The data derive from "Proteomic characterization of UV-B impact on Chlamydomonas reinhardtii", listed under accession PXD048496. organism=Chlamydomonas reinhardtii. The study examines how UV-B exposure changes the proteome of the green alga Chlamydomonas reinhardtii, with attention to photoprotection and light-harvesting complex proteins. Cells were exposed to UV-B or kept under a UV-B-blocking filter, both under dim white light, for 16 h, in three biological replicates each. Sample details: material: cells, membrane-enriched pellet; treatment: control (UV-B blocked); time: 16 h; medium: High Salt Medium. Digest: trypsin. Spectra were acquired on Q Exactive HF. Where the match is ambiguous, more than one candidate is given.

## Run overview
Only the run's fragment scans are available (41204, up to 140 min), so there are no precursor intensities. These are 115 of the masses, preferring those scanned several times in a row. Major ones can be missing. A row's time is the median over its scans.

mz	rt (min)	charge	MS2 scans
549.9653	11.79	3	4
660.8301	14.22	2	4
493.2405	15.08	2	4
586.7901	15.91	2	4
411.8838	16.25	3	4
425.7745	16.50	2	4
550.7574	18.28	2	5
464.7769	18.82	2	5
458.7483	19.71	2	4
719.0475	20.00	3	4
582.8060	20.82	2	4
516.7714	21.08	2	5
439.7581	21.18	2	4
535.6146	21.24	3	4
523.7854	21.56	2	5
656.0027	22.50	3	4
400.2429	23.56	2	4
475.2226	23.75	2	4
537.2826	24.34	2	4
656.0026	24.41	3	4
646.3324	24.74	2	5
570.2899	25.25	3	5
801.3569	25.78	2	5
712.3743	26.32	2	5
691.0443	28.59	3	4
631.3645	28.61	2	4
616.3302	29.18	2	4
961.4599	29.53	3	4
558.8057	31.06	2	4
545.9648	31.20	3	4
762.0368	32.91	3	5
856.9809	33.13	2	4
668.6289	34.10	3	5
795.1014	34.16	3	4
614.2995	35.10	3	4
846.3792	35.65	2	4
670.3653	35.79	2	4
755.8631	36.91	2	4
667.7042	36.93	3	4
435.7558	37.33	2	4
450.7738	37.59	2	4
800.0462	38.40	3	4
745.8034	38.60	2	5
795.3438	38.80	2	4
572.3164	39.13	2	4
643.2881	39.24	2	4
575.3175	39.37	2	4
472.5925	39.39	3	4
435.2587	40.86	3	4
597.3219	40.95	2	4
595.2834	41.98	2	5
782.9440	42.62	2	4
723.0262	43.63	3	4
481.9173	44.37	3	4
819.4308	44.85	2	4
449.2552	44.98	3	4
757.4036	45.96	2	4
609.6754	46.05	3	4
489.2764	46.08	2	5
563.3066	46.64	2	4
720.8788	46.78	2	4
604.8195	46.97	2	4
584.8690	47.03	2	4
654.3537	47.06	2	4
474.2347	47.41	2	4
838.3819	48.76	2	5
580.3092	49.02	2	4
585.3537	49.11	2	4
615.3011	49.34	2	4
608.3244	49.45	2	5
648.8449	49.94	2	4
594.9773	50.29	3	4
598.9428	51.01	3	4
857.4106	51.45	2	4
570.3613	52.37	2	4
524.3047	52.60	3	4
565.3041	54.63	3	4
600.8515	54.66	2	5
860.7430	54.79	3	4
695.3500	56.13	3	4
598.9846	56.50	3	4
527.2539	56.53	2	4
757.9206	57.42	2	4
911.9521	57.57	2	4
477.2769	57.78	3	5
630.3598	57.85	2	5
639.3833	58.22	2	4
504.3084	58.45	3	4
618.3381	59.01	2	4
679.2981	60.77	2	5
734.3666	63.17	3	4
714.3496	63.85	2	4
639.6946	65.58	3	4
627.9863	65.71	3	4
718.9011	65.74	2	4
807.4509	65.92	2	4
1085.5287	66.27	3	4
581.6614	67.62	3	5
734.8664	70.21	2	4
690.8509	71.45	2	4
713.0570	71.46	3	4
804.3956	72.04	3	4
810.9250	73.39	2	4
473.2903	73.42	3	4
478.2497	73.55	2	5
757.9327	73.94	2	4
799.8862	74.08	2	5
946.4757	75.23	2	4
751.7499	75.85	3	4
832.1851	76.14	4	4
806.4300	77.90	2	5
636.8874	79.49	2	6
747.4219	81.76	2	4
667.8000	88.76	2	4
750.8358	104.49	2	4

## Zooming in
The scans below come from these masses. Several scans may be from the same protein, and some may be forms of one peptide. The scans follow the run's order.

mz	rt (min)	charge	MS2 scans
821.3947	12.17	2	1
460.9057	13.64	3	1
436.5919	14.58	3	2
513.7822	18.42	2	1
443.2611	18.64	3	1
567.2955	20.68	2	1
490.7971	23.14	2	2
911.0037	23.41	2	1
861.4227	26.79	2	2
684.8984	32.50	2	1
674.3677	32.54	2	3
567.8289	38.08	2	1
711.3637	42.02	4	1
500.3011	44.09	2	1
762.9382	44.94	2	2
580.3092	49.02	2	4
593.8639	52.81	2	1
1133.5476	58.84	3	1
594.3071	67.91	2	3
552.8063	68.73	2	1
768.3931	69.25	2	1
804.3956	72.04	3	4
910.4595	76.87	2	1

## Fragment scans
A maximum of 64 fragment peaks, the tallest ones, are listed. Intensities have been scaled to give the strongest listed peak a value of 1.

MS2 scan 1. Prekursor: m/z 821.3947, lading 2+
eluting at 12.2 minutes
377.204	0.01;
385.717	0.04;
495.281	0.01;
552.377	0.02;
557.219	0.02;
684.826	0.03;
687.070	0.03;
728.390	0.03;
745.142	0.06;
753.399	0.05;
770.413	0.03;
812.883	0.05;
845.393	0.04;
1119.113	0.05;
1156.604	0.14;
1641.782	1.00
What it could be:
1) (+42.01)-AEQDASVEPSSRPAR 0.60
2) something unlisted 0.40
Protein: Uncharacterized protein (CHLRE_12g510950v5, A0A2K3D2K4), if the peptide is right
Fragment matches: 770.413 is y_7; 385.717 is y_7++; 1156.604 is y_11; 557.219 is b_5; 753.399 is y_7-NH3; 377.204 is y_7-NH3++; 812.883 is parent-NH3++; 1641.782 is parent

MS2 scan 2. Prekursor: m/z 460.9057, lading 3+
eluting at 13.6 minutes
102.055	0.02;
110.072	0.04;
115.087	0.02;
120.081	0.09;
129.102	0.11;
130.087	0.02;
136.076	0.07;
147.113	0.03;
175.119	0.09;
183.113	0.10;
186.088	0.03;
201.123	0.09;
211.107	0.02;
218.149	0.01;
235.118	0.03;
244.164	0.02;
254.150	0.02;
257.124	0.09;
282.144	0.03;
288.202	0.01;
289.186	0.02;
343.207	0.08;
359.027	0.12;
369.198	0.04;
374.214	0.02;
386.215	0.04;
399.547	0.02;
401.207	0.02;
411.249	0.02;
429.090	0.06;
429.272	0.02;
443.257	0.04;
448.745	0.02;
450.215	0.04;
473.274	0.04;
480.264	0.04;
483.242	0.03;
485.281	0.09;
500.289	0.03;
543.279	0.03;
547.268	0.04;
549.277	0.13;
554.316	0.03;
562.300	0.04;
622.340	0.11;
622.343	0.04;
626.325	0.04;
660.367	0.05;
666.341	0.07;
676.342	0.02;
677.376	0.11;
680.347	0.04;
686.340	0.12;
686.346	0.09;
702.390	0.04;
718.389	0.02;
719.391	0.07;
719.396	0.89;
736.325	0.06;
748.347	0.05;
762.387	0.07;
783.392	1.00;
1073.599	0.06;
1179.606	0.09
What it could be:
1) EVAANLPHVM(+15.99)QR 0.99
Protein: NADH:ubiquinone oxidoreductase 20,9 kD-like subunit (CHLRE_06g267200v5, Q6UP28)
Fragment matches: 175.119 is y_1; 450.215 is y_3; 549.277 is y_4; 686.340 is y_5; 783.392 is y_6; 448.745 is y_7++; 626.325 is y_11++; 386.215 is y_3-CH4SO; 485.281 is y_4-CH4SO; 622.340 is y_5-CH4SO; 719.396 is y_6-CH4SO; 211.107 is b_2-H2O; 282.144 is b_3-H2O; 102.055 is a_1; 201.123 is a_2; 257.124 is internal AAN; 110.072 is immonium H

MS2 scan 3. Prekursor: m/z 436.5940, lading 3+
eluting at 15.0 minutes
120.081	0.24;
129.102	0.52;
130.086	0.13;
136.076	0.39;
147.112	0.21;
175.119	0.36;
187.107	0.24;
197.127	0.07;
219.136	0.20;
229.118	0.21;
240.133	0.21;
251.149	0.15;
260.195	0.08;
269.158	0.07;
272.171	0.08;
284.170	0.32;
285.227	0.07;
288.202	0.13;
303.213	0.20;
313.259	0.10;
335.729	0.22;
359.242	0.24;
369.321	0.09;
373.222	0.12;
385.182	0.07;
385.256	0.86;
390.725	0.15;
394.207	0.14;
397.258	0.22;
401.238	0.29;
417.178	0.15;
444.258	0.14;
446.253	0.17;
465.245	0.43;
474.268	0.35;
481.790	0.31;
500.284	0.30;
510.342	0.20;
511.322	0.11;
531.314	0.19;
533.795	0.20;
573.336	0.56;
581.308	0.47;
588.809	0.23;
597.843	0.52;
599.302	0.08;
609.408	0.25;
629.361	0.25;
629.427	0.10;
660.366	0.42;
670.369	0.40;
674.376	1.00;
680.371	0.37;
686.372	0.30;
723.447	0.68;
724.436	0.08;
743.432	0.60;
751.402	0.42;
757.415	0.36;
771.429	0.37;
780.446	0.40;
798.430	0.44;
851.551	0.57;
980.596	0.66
What it could be:
1) IDVEKNVILHK 0.99
Protein: 4-hydroxy-3-methylbut-2-enyl diphosphate reductase (CHLRE_08g372950v5, A8JEV9)
Fragment matches: 147.112 is y_1; 284.170 is y_2; 397.258 is y_3; 510.342 is y_4; 609.408 is y_5; 723.447 is y_6; 851.551 is y_7; 980.596 is y_8; 597.843 is y_10++; 229.118 is b_2; 798.430 is b_7; 129.102 is y_1-H2O; 130.086 is y_1-NH3; 481.790 is y_8-H2O++

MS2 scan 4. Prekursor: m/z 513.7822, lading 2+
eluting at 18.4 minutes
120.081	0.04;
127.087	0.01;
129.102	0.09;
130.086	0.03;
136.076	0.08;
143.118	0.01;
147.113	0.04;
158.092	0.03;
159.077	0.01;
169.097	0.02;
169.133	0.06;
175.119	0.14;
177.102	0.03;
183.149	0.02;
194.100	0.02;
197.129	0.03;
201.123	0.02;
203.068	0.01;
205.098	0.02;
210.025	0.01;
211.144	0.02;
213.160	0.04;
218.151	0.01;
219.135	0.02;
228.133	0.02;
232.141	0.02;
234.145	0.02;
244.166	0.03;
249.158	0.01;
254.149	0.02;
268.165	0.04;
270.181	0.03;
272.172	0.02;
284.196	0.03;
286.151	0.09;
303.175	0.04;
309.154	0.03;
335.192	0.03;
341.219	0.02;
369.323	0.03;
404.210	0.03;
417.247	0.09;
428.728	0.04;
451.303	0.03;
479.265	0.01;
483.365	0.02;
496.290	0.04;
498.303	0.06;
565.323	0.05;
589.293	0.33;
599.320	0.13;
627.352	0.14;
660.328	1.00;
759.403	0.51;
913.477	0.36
What it could be:
1) IGPVAGDLER 0.99
Protein: EF-hand domain-containing protein (CHLRE_10g466650v5, A8I1S7)
Fragment matches: 175.119 is y_1; 417.247 is y_3; 589.293 is y_5; 660.328 is y_6; 759.403 is y_7; 428.728 is y_8++; 913.477 is y_9; 268.165 is b_3; 158.092 is y_1-NH3; 286.151 is y_2-H2O; 143.118 is a_2; 169.133 is internal PV-CO; 197.129 is internal PV; 228.133 is internal VAG; 254.149 is internal GPV

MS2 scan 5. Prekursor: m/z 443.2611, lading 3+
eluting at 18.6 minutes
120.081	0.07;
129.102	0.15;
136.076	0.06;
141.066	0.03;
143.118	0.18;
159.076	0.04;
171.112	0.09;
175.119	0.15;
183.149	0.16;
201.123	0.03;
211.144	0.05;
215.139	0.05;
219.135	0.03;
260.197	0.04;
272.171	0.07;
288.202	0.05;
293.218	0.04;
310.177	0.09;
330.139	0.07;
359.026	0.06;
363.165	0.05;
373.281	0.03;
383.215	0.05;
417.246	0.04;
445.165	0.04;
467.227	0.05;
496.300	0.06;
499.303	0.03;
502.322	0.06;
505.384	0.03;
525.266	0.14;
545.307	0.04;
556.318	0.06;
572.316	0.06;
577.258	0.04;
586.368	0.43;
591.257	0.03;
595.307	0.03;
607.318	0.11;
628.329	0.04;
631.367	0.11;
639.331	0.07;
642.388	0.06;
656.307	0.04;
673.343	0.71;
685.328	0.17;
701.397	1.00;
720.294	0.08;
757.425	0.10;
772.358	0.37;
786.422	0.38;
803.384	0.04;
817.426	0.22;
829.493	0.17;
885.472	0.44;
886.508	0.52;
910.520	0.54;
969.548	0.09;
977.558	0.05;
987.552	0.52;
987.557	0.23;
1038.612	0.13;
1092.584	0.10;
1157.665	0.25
What it could be:
1) AVGLTGKDGQLLR 0.99
Protein: acetylglutamate kinase (CHLRE_01g015000v5, A8HPI1)
Fragment matches: 175.119 is y_1; 288.202 is y_2; 586.368 is y_5; 701.397 is y_6; 829.493 is y_7; 886.508 is y_8; 987.557 is y_9; 1157.665 is y_11; 171.112 is b_2; 969.548 is y_9-H2O; 143.118 is a_2

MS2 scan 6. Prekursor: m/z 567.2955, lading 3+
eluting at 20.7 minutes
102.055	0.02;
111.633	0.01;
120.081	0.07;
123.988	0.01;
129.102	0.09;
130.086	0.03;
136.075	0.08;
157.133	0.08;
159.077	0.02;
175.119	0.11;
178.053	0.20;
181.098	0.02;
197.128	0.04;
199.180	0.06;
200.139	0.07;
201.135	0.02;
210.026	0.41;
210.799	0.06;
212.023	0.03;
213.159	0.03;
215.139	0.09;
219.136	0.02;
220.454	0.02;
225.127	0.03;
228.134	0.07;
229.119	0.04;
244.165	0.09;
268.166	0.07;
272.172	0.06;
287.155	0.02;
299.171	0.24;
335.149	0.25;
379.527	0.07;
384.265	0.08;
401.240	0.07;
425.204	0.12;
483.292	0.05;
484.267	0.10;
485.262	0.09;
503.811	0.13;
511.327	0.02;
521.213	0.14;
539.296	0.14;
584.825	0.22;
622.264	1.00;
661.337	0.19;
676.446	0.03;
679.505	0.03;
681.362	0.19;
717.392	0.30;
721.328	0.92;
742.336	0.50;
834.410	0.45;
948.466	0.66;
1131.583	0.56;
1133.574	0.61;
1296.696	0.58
What it could be: not identified
Part of the spectrum fits: ALNLVTADC(+57.02)R/2 at m/z 566.79, with 175.119 is y_1; 299.171 is b_3; 335.149 is y_2; 511.327 is b_5; 521.213 is y_4; 622.264 is y_5; 721.328 is y_6; 834.410 is y_7

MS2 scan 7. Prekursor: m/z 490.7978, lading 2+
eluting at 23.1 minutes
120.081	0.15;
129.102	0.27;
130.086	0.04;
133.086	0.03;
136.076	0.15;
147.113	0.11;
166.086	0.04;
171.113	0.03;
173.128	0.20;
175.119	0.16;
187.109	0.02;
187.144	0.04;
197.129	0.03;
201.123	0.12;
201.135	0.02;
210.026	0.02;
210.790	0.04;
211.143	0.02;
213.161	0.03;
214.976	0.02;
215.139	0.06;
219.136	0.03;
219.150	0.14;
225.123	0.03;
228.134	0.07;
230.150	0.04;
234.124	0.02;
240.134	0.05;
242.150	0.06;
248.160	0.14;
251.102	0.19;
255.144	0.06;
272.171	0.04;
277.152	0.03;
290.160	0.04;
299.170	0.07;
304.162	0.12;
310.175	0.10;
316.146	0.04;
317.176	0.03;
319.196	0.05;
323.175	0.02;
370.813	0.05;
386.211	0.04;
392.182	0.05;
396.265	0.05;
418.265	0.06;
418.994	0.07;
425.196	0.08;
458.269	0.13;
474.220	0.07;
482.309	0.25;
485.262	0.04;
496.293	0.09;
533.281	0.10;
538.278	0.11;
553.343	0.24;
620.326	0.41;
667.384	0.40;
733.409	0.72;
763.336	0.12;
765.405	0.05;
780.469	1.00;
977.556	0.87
What it could be:
1) TVLNAPLPR 0.99
Protein: BAR domain-containing protein (CHLRE_09g392500v5, A8IZS7)
Fragment matches: 175.119 is y_1; 272.171 is y_2; 482.309 is y_4; 553.343 is y_5; 667.384 is y_6; 780.469 is y_7; 201.123 is b_2; 255.144 is y_2-NH3; 173.128 is a_2; 299.170 is internal LNA

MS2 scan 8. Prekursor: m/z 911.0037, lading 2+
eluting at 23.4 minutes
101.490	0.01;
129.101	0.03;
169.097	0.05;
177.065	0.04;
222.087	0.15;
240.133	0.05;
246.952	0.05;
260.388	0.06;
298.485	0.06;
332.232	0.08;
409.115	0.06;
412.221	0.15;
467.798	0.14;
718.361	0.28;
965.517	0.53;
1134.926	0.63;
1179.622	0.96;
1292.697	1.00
What it could be:
1) VSAASLLDVSTTTDKKGK 0.60
2) something unlisted 0.40
Protein: Oxygen-evolving enhancer protein 2, chloroplastic (PSBP, P11471), if the peptide is right
Fragment matches: 332.232 is y_3; 965.517 is y_9; 1179.622 is y_11; 1292.697 is y_12; 129.101 is y_1-H2O; 169.097 is b_2-H2O; 240.133 is b_3-H2O

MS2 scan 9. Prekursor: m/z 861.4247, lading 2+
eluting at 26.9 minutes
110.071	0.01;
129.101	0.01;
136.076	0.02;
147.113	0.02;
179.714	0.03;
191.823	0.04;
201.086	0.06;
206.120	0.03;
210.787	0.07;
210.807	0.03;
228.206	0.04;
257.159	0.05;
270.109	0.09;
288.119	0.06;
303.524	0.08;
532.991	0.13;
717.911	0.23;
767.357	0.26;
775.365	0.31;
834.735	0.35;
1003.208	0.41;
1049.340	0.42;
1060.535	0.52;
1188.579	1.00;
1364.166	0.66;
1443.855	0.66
What it could be:
1) AESFVGAGNEGATLAEAK 0.70
2) something unlisted 0.30
Protein: Pherophorin domain-containing protein (CHLRE_03g192250v5, A0A2K3DYH1), if the peptide is right
Fragment matches: 147.113 is y_1; 1060.535 is y_11; 1188.579 is y_13; 201.086 is b_2; 288.119 is b_3; 129.101 is y_1-H2O; 270.109 is b_3-H2O

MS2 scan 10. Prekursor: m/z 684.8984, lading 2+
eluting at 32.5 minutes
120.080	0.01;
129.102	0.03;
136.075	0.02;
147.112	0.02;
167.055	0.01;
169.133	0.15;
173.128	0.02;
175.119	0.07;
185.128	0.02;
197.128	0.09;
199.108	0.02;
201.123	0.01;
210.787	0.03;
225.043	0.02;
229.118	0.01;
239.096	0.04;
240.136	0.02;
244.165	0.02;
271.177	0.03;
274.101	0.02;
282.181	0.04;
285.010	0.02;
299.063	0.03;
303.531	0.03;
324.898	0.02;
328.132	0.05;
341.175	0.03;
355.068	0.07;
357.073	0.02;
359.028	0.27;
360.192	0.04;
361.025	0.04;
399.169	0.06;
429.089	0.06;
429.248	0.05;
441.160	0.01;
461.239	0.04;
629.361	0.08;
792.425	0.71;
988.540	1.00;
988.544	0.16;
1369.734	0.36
What it could be:
1) LAPVPVYTVANPK 0.99
Protein: Uncharacterized protein (CHLRE_14g625750v5, A0A2K3CYB4)
Fragment matches: 147.112 is y_1; 244.165 is y_2; 429.248 is y_4; 629.361 is y_6; 792.425 is y_7; 988.544 is y_9; 185.128 is b_2; 282.181 is b_3; 129.102 is y_1-H2O; 360.192 is internal PVY; 461.239 is internal PVYT; 136.075 is immonium Y

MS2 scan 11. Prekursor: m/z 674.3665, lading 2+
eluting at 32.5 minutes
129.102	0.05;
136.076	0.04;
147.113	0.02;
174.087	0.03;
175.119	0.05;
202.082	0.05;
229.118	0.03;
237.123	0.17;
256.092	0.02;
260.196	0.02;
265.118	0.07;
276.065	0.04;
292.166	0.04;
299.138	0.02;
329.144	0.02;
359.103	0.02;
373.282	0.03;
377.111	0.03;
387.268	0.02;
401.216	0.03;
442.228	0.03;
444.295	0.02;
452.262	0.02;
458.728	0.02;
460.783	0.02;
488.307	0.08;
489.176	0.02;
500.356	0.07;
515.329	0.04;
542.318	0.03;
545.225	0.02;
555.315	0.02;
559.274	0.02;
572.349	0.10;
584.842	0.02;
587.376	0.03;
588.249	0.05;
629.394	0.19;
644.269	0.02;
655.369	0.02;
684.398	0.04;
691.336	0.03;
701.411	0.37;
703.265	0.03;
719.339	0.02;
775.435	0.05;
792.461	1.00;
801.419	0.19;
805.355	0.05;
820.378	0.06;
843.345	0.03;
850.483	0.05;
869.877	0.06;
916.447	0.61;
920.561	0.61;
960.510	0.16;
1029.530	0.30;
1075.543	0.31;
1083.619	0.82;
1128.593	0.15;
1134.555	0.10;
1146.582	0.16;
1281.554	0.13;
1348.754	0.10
What it could be:
1) TYYKYELLVR 0.99
Protein: Oxygen-evolving enhancer protein 2, chloroplastic (PSBP, P11471)
Fragment matches: 175.119 is y_1; 387.268 is y_3; 500.356 is y_4; 629.394 is y_5; 792.461 is y_6; 920.561 is y_7; 460.783 is y_7++; 1083.619 is y_8; 542.318 is y_8++; 265.118 is b_2; 719.339 is b_5; 775.435 is y_6-NH3; 452.262 is y_7-NH3++; 237.123 is a_2; 292.166 is internal YK; 136.076 is immonium Y
Likely also present: NSADC(+57.02)VNVDLLK/2 at m/z 674.33, with 147.113 is y_1; 202.082 is b_2; 260.196 is y_2; 373.282 is y_3; 488.307 is y_4; 587.376 is y_5; 1075.543 is y_9; 1146.582 is y_10

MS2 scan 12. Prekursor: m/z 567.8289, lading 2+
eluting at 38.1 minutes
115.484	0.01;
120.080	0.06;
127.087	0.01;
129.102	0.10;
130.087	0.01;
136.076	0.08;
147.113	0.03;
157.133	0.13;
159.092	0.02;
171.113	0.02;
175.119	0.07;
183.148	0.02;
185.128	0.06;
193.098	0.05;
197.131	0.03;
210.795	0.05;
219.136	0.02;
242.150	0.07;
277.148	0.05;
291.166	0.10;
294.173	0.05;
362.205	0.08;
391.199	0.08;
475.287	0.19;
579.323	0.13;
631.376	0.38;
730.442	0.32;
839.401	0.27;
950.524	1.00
What it could be:
1) ALGYVGVLASGK 0.99
Protein: Reticulon-like protein (CHLRE_06g308950v5, A0A2K3DRI8)
Fragment matches: 147.113 is y_1; 291.166 is y_3; 362.205 is y_4; 475.287 is y_5; 631.376 is y_7; 730.442 is y_8; 950.524 is y_10; 185.128 is b_2; 242.150 is b_3; 129.102 is y_1-H2O; 130.087 is y_1-NH3; 157.133 is a_2; 171.113 is internal LG; 136.076 is immonium Y

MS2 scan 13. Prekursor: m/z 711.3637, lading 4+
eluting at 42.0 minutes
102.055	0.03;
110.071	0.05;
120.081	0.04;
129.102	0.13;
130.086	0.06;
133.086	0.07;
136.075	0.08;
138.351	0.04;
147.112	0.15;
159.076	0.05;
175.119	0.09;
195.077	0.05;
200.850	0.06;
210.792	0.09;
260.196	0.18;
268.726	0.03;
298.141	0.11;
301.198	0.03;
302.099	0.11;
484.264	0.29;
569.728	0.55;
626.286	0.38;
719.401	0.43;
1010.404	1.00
What it could be:
1) (+27.99)-SADGDEGGRHQLIGATVGSDNKLYIIK 0.30
2) something unlisted 0.70
Protein: Oxygen-evolving enhancer protein 2, chloroplastic (PSBP, P11471), if the peptide is right
Fragment matches: 147.112 is y_1; 260.196 is y_2; 302.099 is b_3; 1010.404 is b_10; 569.728 is b_11++; 129.102 is y_1-H2O; 130.086 is y_1-NH3; 159.076 is a_2; 102.055 is immonium E; 110.071 is immonium H; 136.075 is immonium Y

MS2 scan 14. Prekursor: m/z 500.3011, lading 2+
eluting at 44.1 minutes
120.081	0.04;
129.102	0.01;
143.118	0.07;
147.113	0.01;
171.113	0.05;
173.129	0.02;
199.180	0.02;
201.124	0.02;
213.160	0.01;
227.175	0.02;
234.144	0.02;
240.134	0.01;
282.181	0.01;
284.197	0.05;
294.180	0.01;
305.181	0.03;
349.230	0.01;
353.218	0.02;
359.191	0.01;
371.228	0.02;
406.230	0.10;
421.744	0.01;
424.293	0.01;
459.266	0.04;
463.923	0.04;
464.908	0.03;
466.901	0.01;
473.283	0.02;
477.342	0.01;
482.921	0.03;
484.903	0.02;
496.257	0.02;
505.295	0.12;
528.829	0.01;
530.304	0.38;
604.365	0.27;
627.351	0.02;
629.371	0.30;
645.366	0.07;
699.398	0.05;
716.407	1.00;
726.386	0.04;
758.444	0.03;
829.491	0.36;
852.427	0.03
What it could be:
1) GLLSVGNLRA 0.99
Protein: NADH-ubiquinone oxidoreductase chain 5 (ND5, P08739)
Fragment matches: 473.283 is y_4; 530.304 is y_5; 629.371 is y_6; 716.407 is y_7; 829.491 is y_8; 171.113 is b_2; 284.197 is b_3; 371.228 is b_4; 353.218 is b_4-H2O; 143.118 is a_2; 173.129 is internal LS-CO; 199.180 is internal LL-CO; 201.124 is internal LS; 227.175 is internal LL
Likely also present: GLLLVVTASK/2 at m/z 500.82, with 147.113 is y_1; 234.144 is y_2; 305.181 is y_3; 406.230 is y_4; 505.295 is y_5; 604.365 is y_6

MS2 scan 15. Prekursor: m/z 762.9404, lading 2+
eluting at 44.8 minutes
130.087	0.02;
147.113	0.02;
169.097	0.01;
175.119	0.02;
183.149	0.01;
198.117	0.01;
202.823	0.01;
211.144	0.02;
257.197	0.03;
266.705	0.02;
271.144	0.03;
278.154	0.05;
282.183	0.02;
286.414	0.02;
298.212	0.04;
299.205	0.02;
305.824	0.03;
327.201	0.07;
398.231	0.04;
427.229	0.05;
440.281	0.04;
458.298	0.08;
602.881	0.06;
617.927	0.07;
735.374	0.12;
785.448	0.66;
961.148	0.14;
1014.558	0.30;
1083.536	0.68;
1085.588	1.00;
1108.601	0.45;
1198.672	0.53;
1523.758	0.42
What it could be:
1) AAALLATQPVTDVVR 0.90
Protein: Electron transfer flavoprotein subunit alpha (CHLRE_16g687950v5, A0A2K3CUK9)
Fragment matches: 175.119 is y_1; 785.448 is y_7; 1014.558 is y_9; 1085.588 is y_10; 1198.672 is y_11; 327.201 is b_4; 440.281 is b_5; 299.205 is a_4; 298.212 is internal ALL

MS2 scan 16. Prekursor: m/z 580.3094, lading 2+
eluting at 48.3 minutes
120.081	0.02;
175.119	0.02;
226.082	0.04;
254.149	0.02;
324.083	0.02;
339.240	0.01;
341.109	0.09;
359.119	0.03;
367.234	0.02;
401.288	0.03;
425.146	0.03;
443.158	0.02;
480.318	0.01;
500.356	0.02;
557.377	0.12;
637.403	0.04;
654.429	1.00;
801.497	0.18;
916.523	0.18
What it could be:
1) ENDFPGVILR 0.99
Protein: Oxygen-evolving enhancer protein 2, chloroplastic (PSBP, P11471)
Fragment matches: 175.119 is y_1; 401.288 is y_3; 500.356 is y_4; 557.377 is y_5; 654.429 is y_6; 801.497 is y_7; 916.523 is y_8; 359.119 is b_3; 637.403 is y_6-NH3; 226.082 is b_2-H2O; 341.109 is b_3-H2O; 254.149 is internal PGV; 367.234 is internal PGVI; 480.318 is internal PGVIL; 120.081 is immonium F

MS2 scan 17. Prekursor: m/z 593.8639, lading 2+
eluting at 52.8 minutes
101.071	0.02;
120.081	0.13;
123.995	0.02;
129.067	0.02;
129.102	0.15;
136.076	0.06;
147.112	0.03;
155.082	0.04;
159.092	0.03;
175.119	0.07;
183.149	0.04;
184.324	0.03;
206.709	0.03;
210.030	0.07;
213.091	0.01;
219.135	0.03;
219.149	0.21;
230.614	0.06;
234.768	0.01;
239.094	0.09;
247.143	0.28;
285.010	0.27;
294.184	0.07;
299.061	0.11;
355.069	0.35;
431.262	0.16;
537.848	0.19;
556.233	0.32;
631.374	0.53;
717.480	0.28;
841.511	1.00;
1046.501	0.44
What it could be:
1) VFVPLTVGGGIK 0.90
Protein: Uncharacterized protein (CHLRE_11g481500v5, A0A2K3D8R8)
Fragment matches: 147.112 is y_1; 431.262 is y_5; 631.374 is y_7; 841.511 is y_9; 247.143 is b_2; 129.102 is y_1-H2O; 219.149 is a_2; 120.081 is immonium F

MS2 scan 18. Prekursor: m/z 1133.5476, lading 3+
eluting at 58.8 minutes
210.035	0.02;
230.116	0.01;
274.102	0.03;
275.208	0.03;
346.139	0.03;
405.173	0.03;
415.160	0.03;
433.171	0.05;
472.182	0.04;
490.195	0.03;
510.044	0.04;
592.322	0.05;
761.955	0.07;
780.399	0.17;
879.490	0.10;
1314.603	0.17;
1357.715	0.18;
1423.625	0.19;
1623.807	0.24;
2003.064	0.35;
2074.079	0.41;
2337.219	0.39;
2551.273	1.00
What it could be:
1) (-17.03)-QAYSGETQSEGGFAPNRVSAASLLDVSTTTDKK 0.90
Protein: Oxygen-evolving enhancer protein 2, chloroplastic (PSBP, P11471)
Fragment matches: 275.208 is y_2; 592.322 is y_5; 780.399 is y_7; 879.490 is y_8; 2003.064 is y_19; 2074.079 is y_20; 2551.273 is y_25; 346.139 is b_3; 433.171 is b_4; 490.195 is b_5; 415.160 is b_4-H2O; 472.182 is b_5-H2O; 405.173 is a_4; 274.102 is internal SGE

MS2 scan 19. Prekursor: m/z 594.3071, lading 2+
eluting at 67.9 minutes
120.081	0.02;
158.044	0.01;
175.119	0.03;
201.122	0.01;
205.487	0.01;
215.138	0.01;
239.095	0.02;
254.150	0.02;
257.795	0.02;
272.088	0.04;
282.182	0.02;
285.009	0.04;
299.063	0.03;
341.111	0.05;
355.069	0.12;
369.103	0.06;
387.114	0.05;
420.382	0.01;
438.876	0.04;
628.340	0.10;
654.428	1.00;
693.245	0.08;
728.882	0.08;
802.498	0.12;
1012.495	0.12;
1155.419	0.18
Relative to scan 16, this peptide measures about 28.00 Da heavier. Shared peaks include scan 16's y_1 and y_6. Shifted by that mass: scan 16's b_3 to 387.114.
What it could be:
1) (+27.99)-ENDFPGVILR 0.85
2) something unlisted 0.15
Protein: Oxygen-evolving enhancer protein 2, chloroplastic (PSBP, P11471)
Fragment matches: 175.119 is y_1; 654.428 is y_6; 158.044 is b_1; 272.088 is b_2; 387.114 is b_3; 369.103 is b_3-H2O; 254.150 is internal PGV; 120.081 is immonium F

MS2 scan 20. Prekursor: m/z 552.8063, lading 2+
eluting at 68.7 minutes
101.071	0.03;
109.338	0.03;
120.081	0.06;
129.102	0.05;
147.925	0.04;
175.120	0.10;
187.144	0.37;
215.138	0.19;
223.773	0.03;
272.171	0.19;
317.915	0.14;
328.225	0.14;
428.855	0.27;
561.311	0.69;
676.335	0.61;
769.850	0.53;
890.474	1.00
What it could be:
1) TLLTDWISR 0.99
Protein: ABC transporter domain-containing protein (CHLRE_15g637761v5, A0A2K3CWL4)
Fragment matches: 175.120 is y_1; 561.311 is y_4; 676.335 is y_5; 890.474 is y_7; 215.138 is b_2; 328.225 is b_3; 187.144 is a_2

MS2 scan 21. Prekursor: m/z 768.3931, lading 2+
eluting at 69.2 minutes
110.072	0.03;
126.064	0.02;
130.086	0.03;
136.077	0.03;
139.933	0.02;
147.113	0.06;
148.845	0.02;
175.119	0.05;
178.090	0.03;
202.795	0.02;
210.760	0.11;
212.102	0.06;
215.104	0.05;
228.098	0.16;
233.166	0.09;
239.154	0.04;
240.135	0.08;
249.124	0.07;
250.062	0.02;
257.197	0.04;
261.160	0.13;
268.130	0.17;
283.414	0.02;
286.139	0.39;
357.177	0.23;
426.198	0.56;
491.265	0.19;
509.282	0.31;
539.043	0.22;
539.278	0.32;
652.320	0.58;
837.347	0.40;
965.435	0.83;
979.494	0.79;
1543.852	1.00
What it could be:
1) (+27.99)-VSAASLLDVSTTTDK 0.40
2) something unlisted 0.60
Protein: Oxygen-evolving enhancer protein 2, chloroplastic (PSBP, P11471), if the peptide is right
Fragment matches: 147.113 is y_1; 652.320 is y_6; 979.494 is y_9; 215.104 is b_2; 286.139 is b_3; 357.177 is b_4; 130.086 is y_1-NH3; 268.130 is b_3-H2O; 426.198 is b_5-H2O; 539.278 is b_6-H2O

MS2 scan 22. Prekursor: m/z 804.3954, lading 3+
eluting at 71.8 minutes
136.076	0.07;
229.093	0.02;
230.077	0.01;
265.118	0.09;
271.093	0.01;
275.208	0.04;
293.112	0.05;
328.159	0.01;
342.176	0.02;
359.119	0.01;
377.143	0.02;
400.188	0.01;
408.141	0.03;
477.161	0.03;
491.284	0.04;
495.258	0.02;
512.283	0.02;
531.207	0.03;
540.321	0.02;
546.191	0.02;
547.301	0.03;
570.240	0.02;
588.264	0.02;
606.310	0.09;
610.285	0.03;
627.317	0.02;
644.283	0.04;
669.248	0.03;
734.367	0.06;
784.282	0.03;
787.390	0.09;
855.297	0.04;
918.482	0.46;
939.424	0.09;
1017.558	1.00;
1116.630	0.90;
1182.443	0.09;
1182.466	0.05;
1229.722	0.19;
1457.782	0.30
What it could be:
1) YEDNFDAVNNLVVIAQDTDKK 0.99
Protein: Oxygen-evolving enhancer protein 2, chloroplastic (PSBP, P11471)
Fragment matches: 275.208 is y_2; 491.284 is y_4; 606.310 is y_5; 734.367 is y_6; 918.482 is y_8; 1017.558 is y_9; 1116.630 is y_10; 1229.722 is y_11; 1457.782 is y_13; 293.112 is b_2; 408.141 is b_3; 669.248 is b_5; 784.282 is b_6; 1182.466 is b_10; 787.390 is y_7-H2O; 265.118 is a_2; 229.093 is internal NN; 230.077 is internal DN; 328.159 is internal VNN; 342.176 is internal NNL; 359.119 is internal EDN; 377.143 is internal DNF; 136.076 is immonium Y

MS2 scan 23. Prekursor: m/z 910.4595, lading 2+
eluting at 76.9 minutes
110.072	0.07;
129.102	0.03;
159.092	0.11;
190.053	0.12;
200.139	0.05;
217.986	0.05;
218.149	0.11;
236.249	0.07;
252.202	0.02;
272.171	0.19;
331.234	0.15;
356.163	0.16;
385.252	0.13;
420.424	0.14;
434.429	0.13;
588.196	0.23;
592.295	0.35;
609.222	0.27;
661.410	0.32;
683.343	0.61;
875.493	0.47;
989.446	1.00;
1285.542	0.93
What it could be:
1) C(+39.99)VLVHGGGPEINSWLAK 0.40
2) something unlisted 0.60
Protein: acetylglutamate kinase (CHLRE_01g015000v5, A8HPI1), if the peptide is right
Fragment matches: 218.149 is y_2; 331.234 is y_3; 683.343 is y_13++; 356.163 is b_3; 592.295 is b_5; 989.446 is b_10; 129.102 is y_1-H2O; 200.139 is y_2-H2O; 110.072 is immonium H; 159.092 is immonium W

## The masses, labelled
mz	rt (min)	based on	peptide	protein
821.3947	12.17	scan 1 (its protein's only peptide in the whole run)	(+42.01)-AEQDASVEPSSRPAR (uncertain)	Uncharacterized protein (A0A2K3D2K4), if the peptide is right (rests on one peptide)
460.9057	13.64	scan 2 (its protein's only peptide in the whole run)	EVAANLPHVM(+15.99)QR	NADH:ubiquinone oxidoreductase 20,9 kD-like subunit (Q6UP28) (rests on one peptide)
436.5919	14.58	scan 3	IDVEKNVILHK	4-hydroxy-3-methylbut-2-enyl diphosphate reductase (A8JEV9)
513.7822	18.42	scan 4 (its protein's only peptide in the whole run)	IGPVAGDLER	EF-hand domain-containing protein (A8I1S7) (rests on one peptide)
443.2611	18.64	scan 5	AVGLTGKDGQLLR	acetylglutamate kinase (A8HPI1)
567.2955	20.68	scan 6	not assigned	-
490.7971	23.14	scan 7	TVLNAPLPR	BAR domain-containing protein (A8IZS7)
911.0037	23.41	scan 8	VSAASLLDVSTTTDKKGK (uncertain)	PSBP, if the peptide is right
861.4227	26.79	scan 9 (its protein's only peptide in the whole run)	AESFVGAGNEGATLAEAK (uncertain)	Pherophorin domain-containing protein (A0A2K3DYH1), if the peptide is right (rests on one peptide)
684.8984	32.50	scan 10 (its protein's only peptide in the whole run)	LAPVPVYTVANPK	Uncharacterized protein (A0A2K3CYB4) (rests on one peptide)
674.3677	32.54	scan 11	TYYKYELLVR	PSBP
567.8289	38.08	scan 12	ALGYVGVLASGK	Reticulon-like protein (A0A2K3DRI8)
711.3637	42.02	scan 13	(+27.99)-SADGDEGGRHQLIGATVGSDNKLYIIK (only a guess)	PSBP, if the peptide is right
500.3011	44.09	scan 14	GLLSVGNLRA	ND5
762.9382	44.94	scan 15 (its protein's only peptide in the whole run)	AAALLATQPVTDVVR	Electron transfer flavoprotein subunit alpha (A0A2K3CUK9) (rests on one peptide)
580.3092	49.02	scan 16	ENDFPGVILR	PSBP
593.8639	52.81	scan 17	VFVPLTVGGGIK	Uncharacterized protein (A0A2K3D8R8)
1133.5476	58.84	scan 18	(-17.03)-QAYSGETQSEGGFAPNRVSAASLLDVSTTTDKK	PSBP
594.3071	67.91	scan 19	(+27.99)-ENDFPGVILR	PSBP
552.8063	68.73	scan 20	TLLTDWISR	ABC transporter domain-containing protein (A0A2K3CWL4)
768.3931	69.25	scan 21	(+27.99)-VSAASLLDVSTTTDK (only a guess)	PSBP, if the peptide is right
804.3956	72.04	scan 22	YEDNFDAVNNLVVIAQDTDKK	PSBP
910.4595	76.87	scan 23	C(+39.99)VLVHGGGPEINSWLAK (only a guess)	acetylglutamate kinase (A8HPI1), if the peptide is right

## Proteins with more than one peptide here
- Scans 11, 16, 18, 19 and 22: 4 peptides of Oxygen-evolving enhancer protein 2, chloroplastic (PSBP, P11471). These scans cover residues 96-126, 148-180 and 183-192 of its 245 residues. Scans 8, 13 and 21 may belong here too.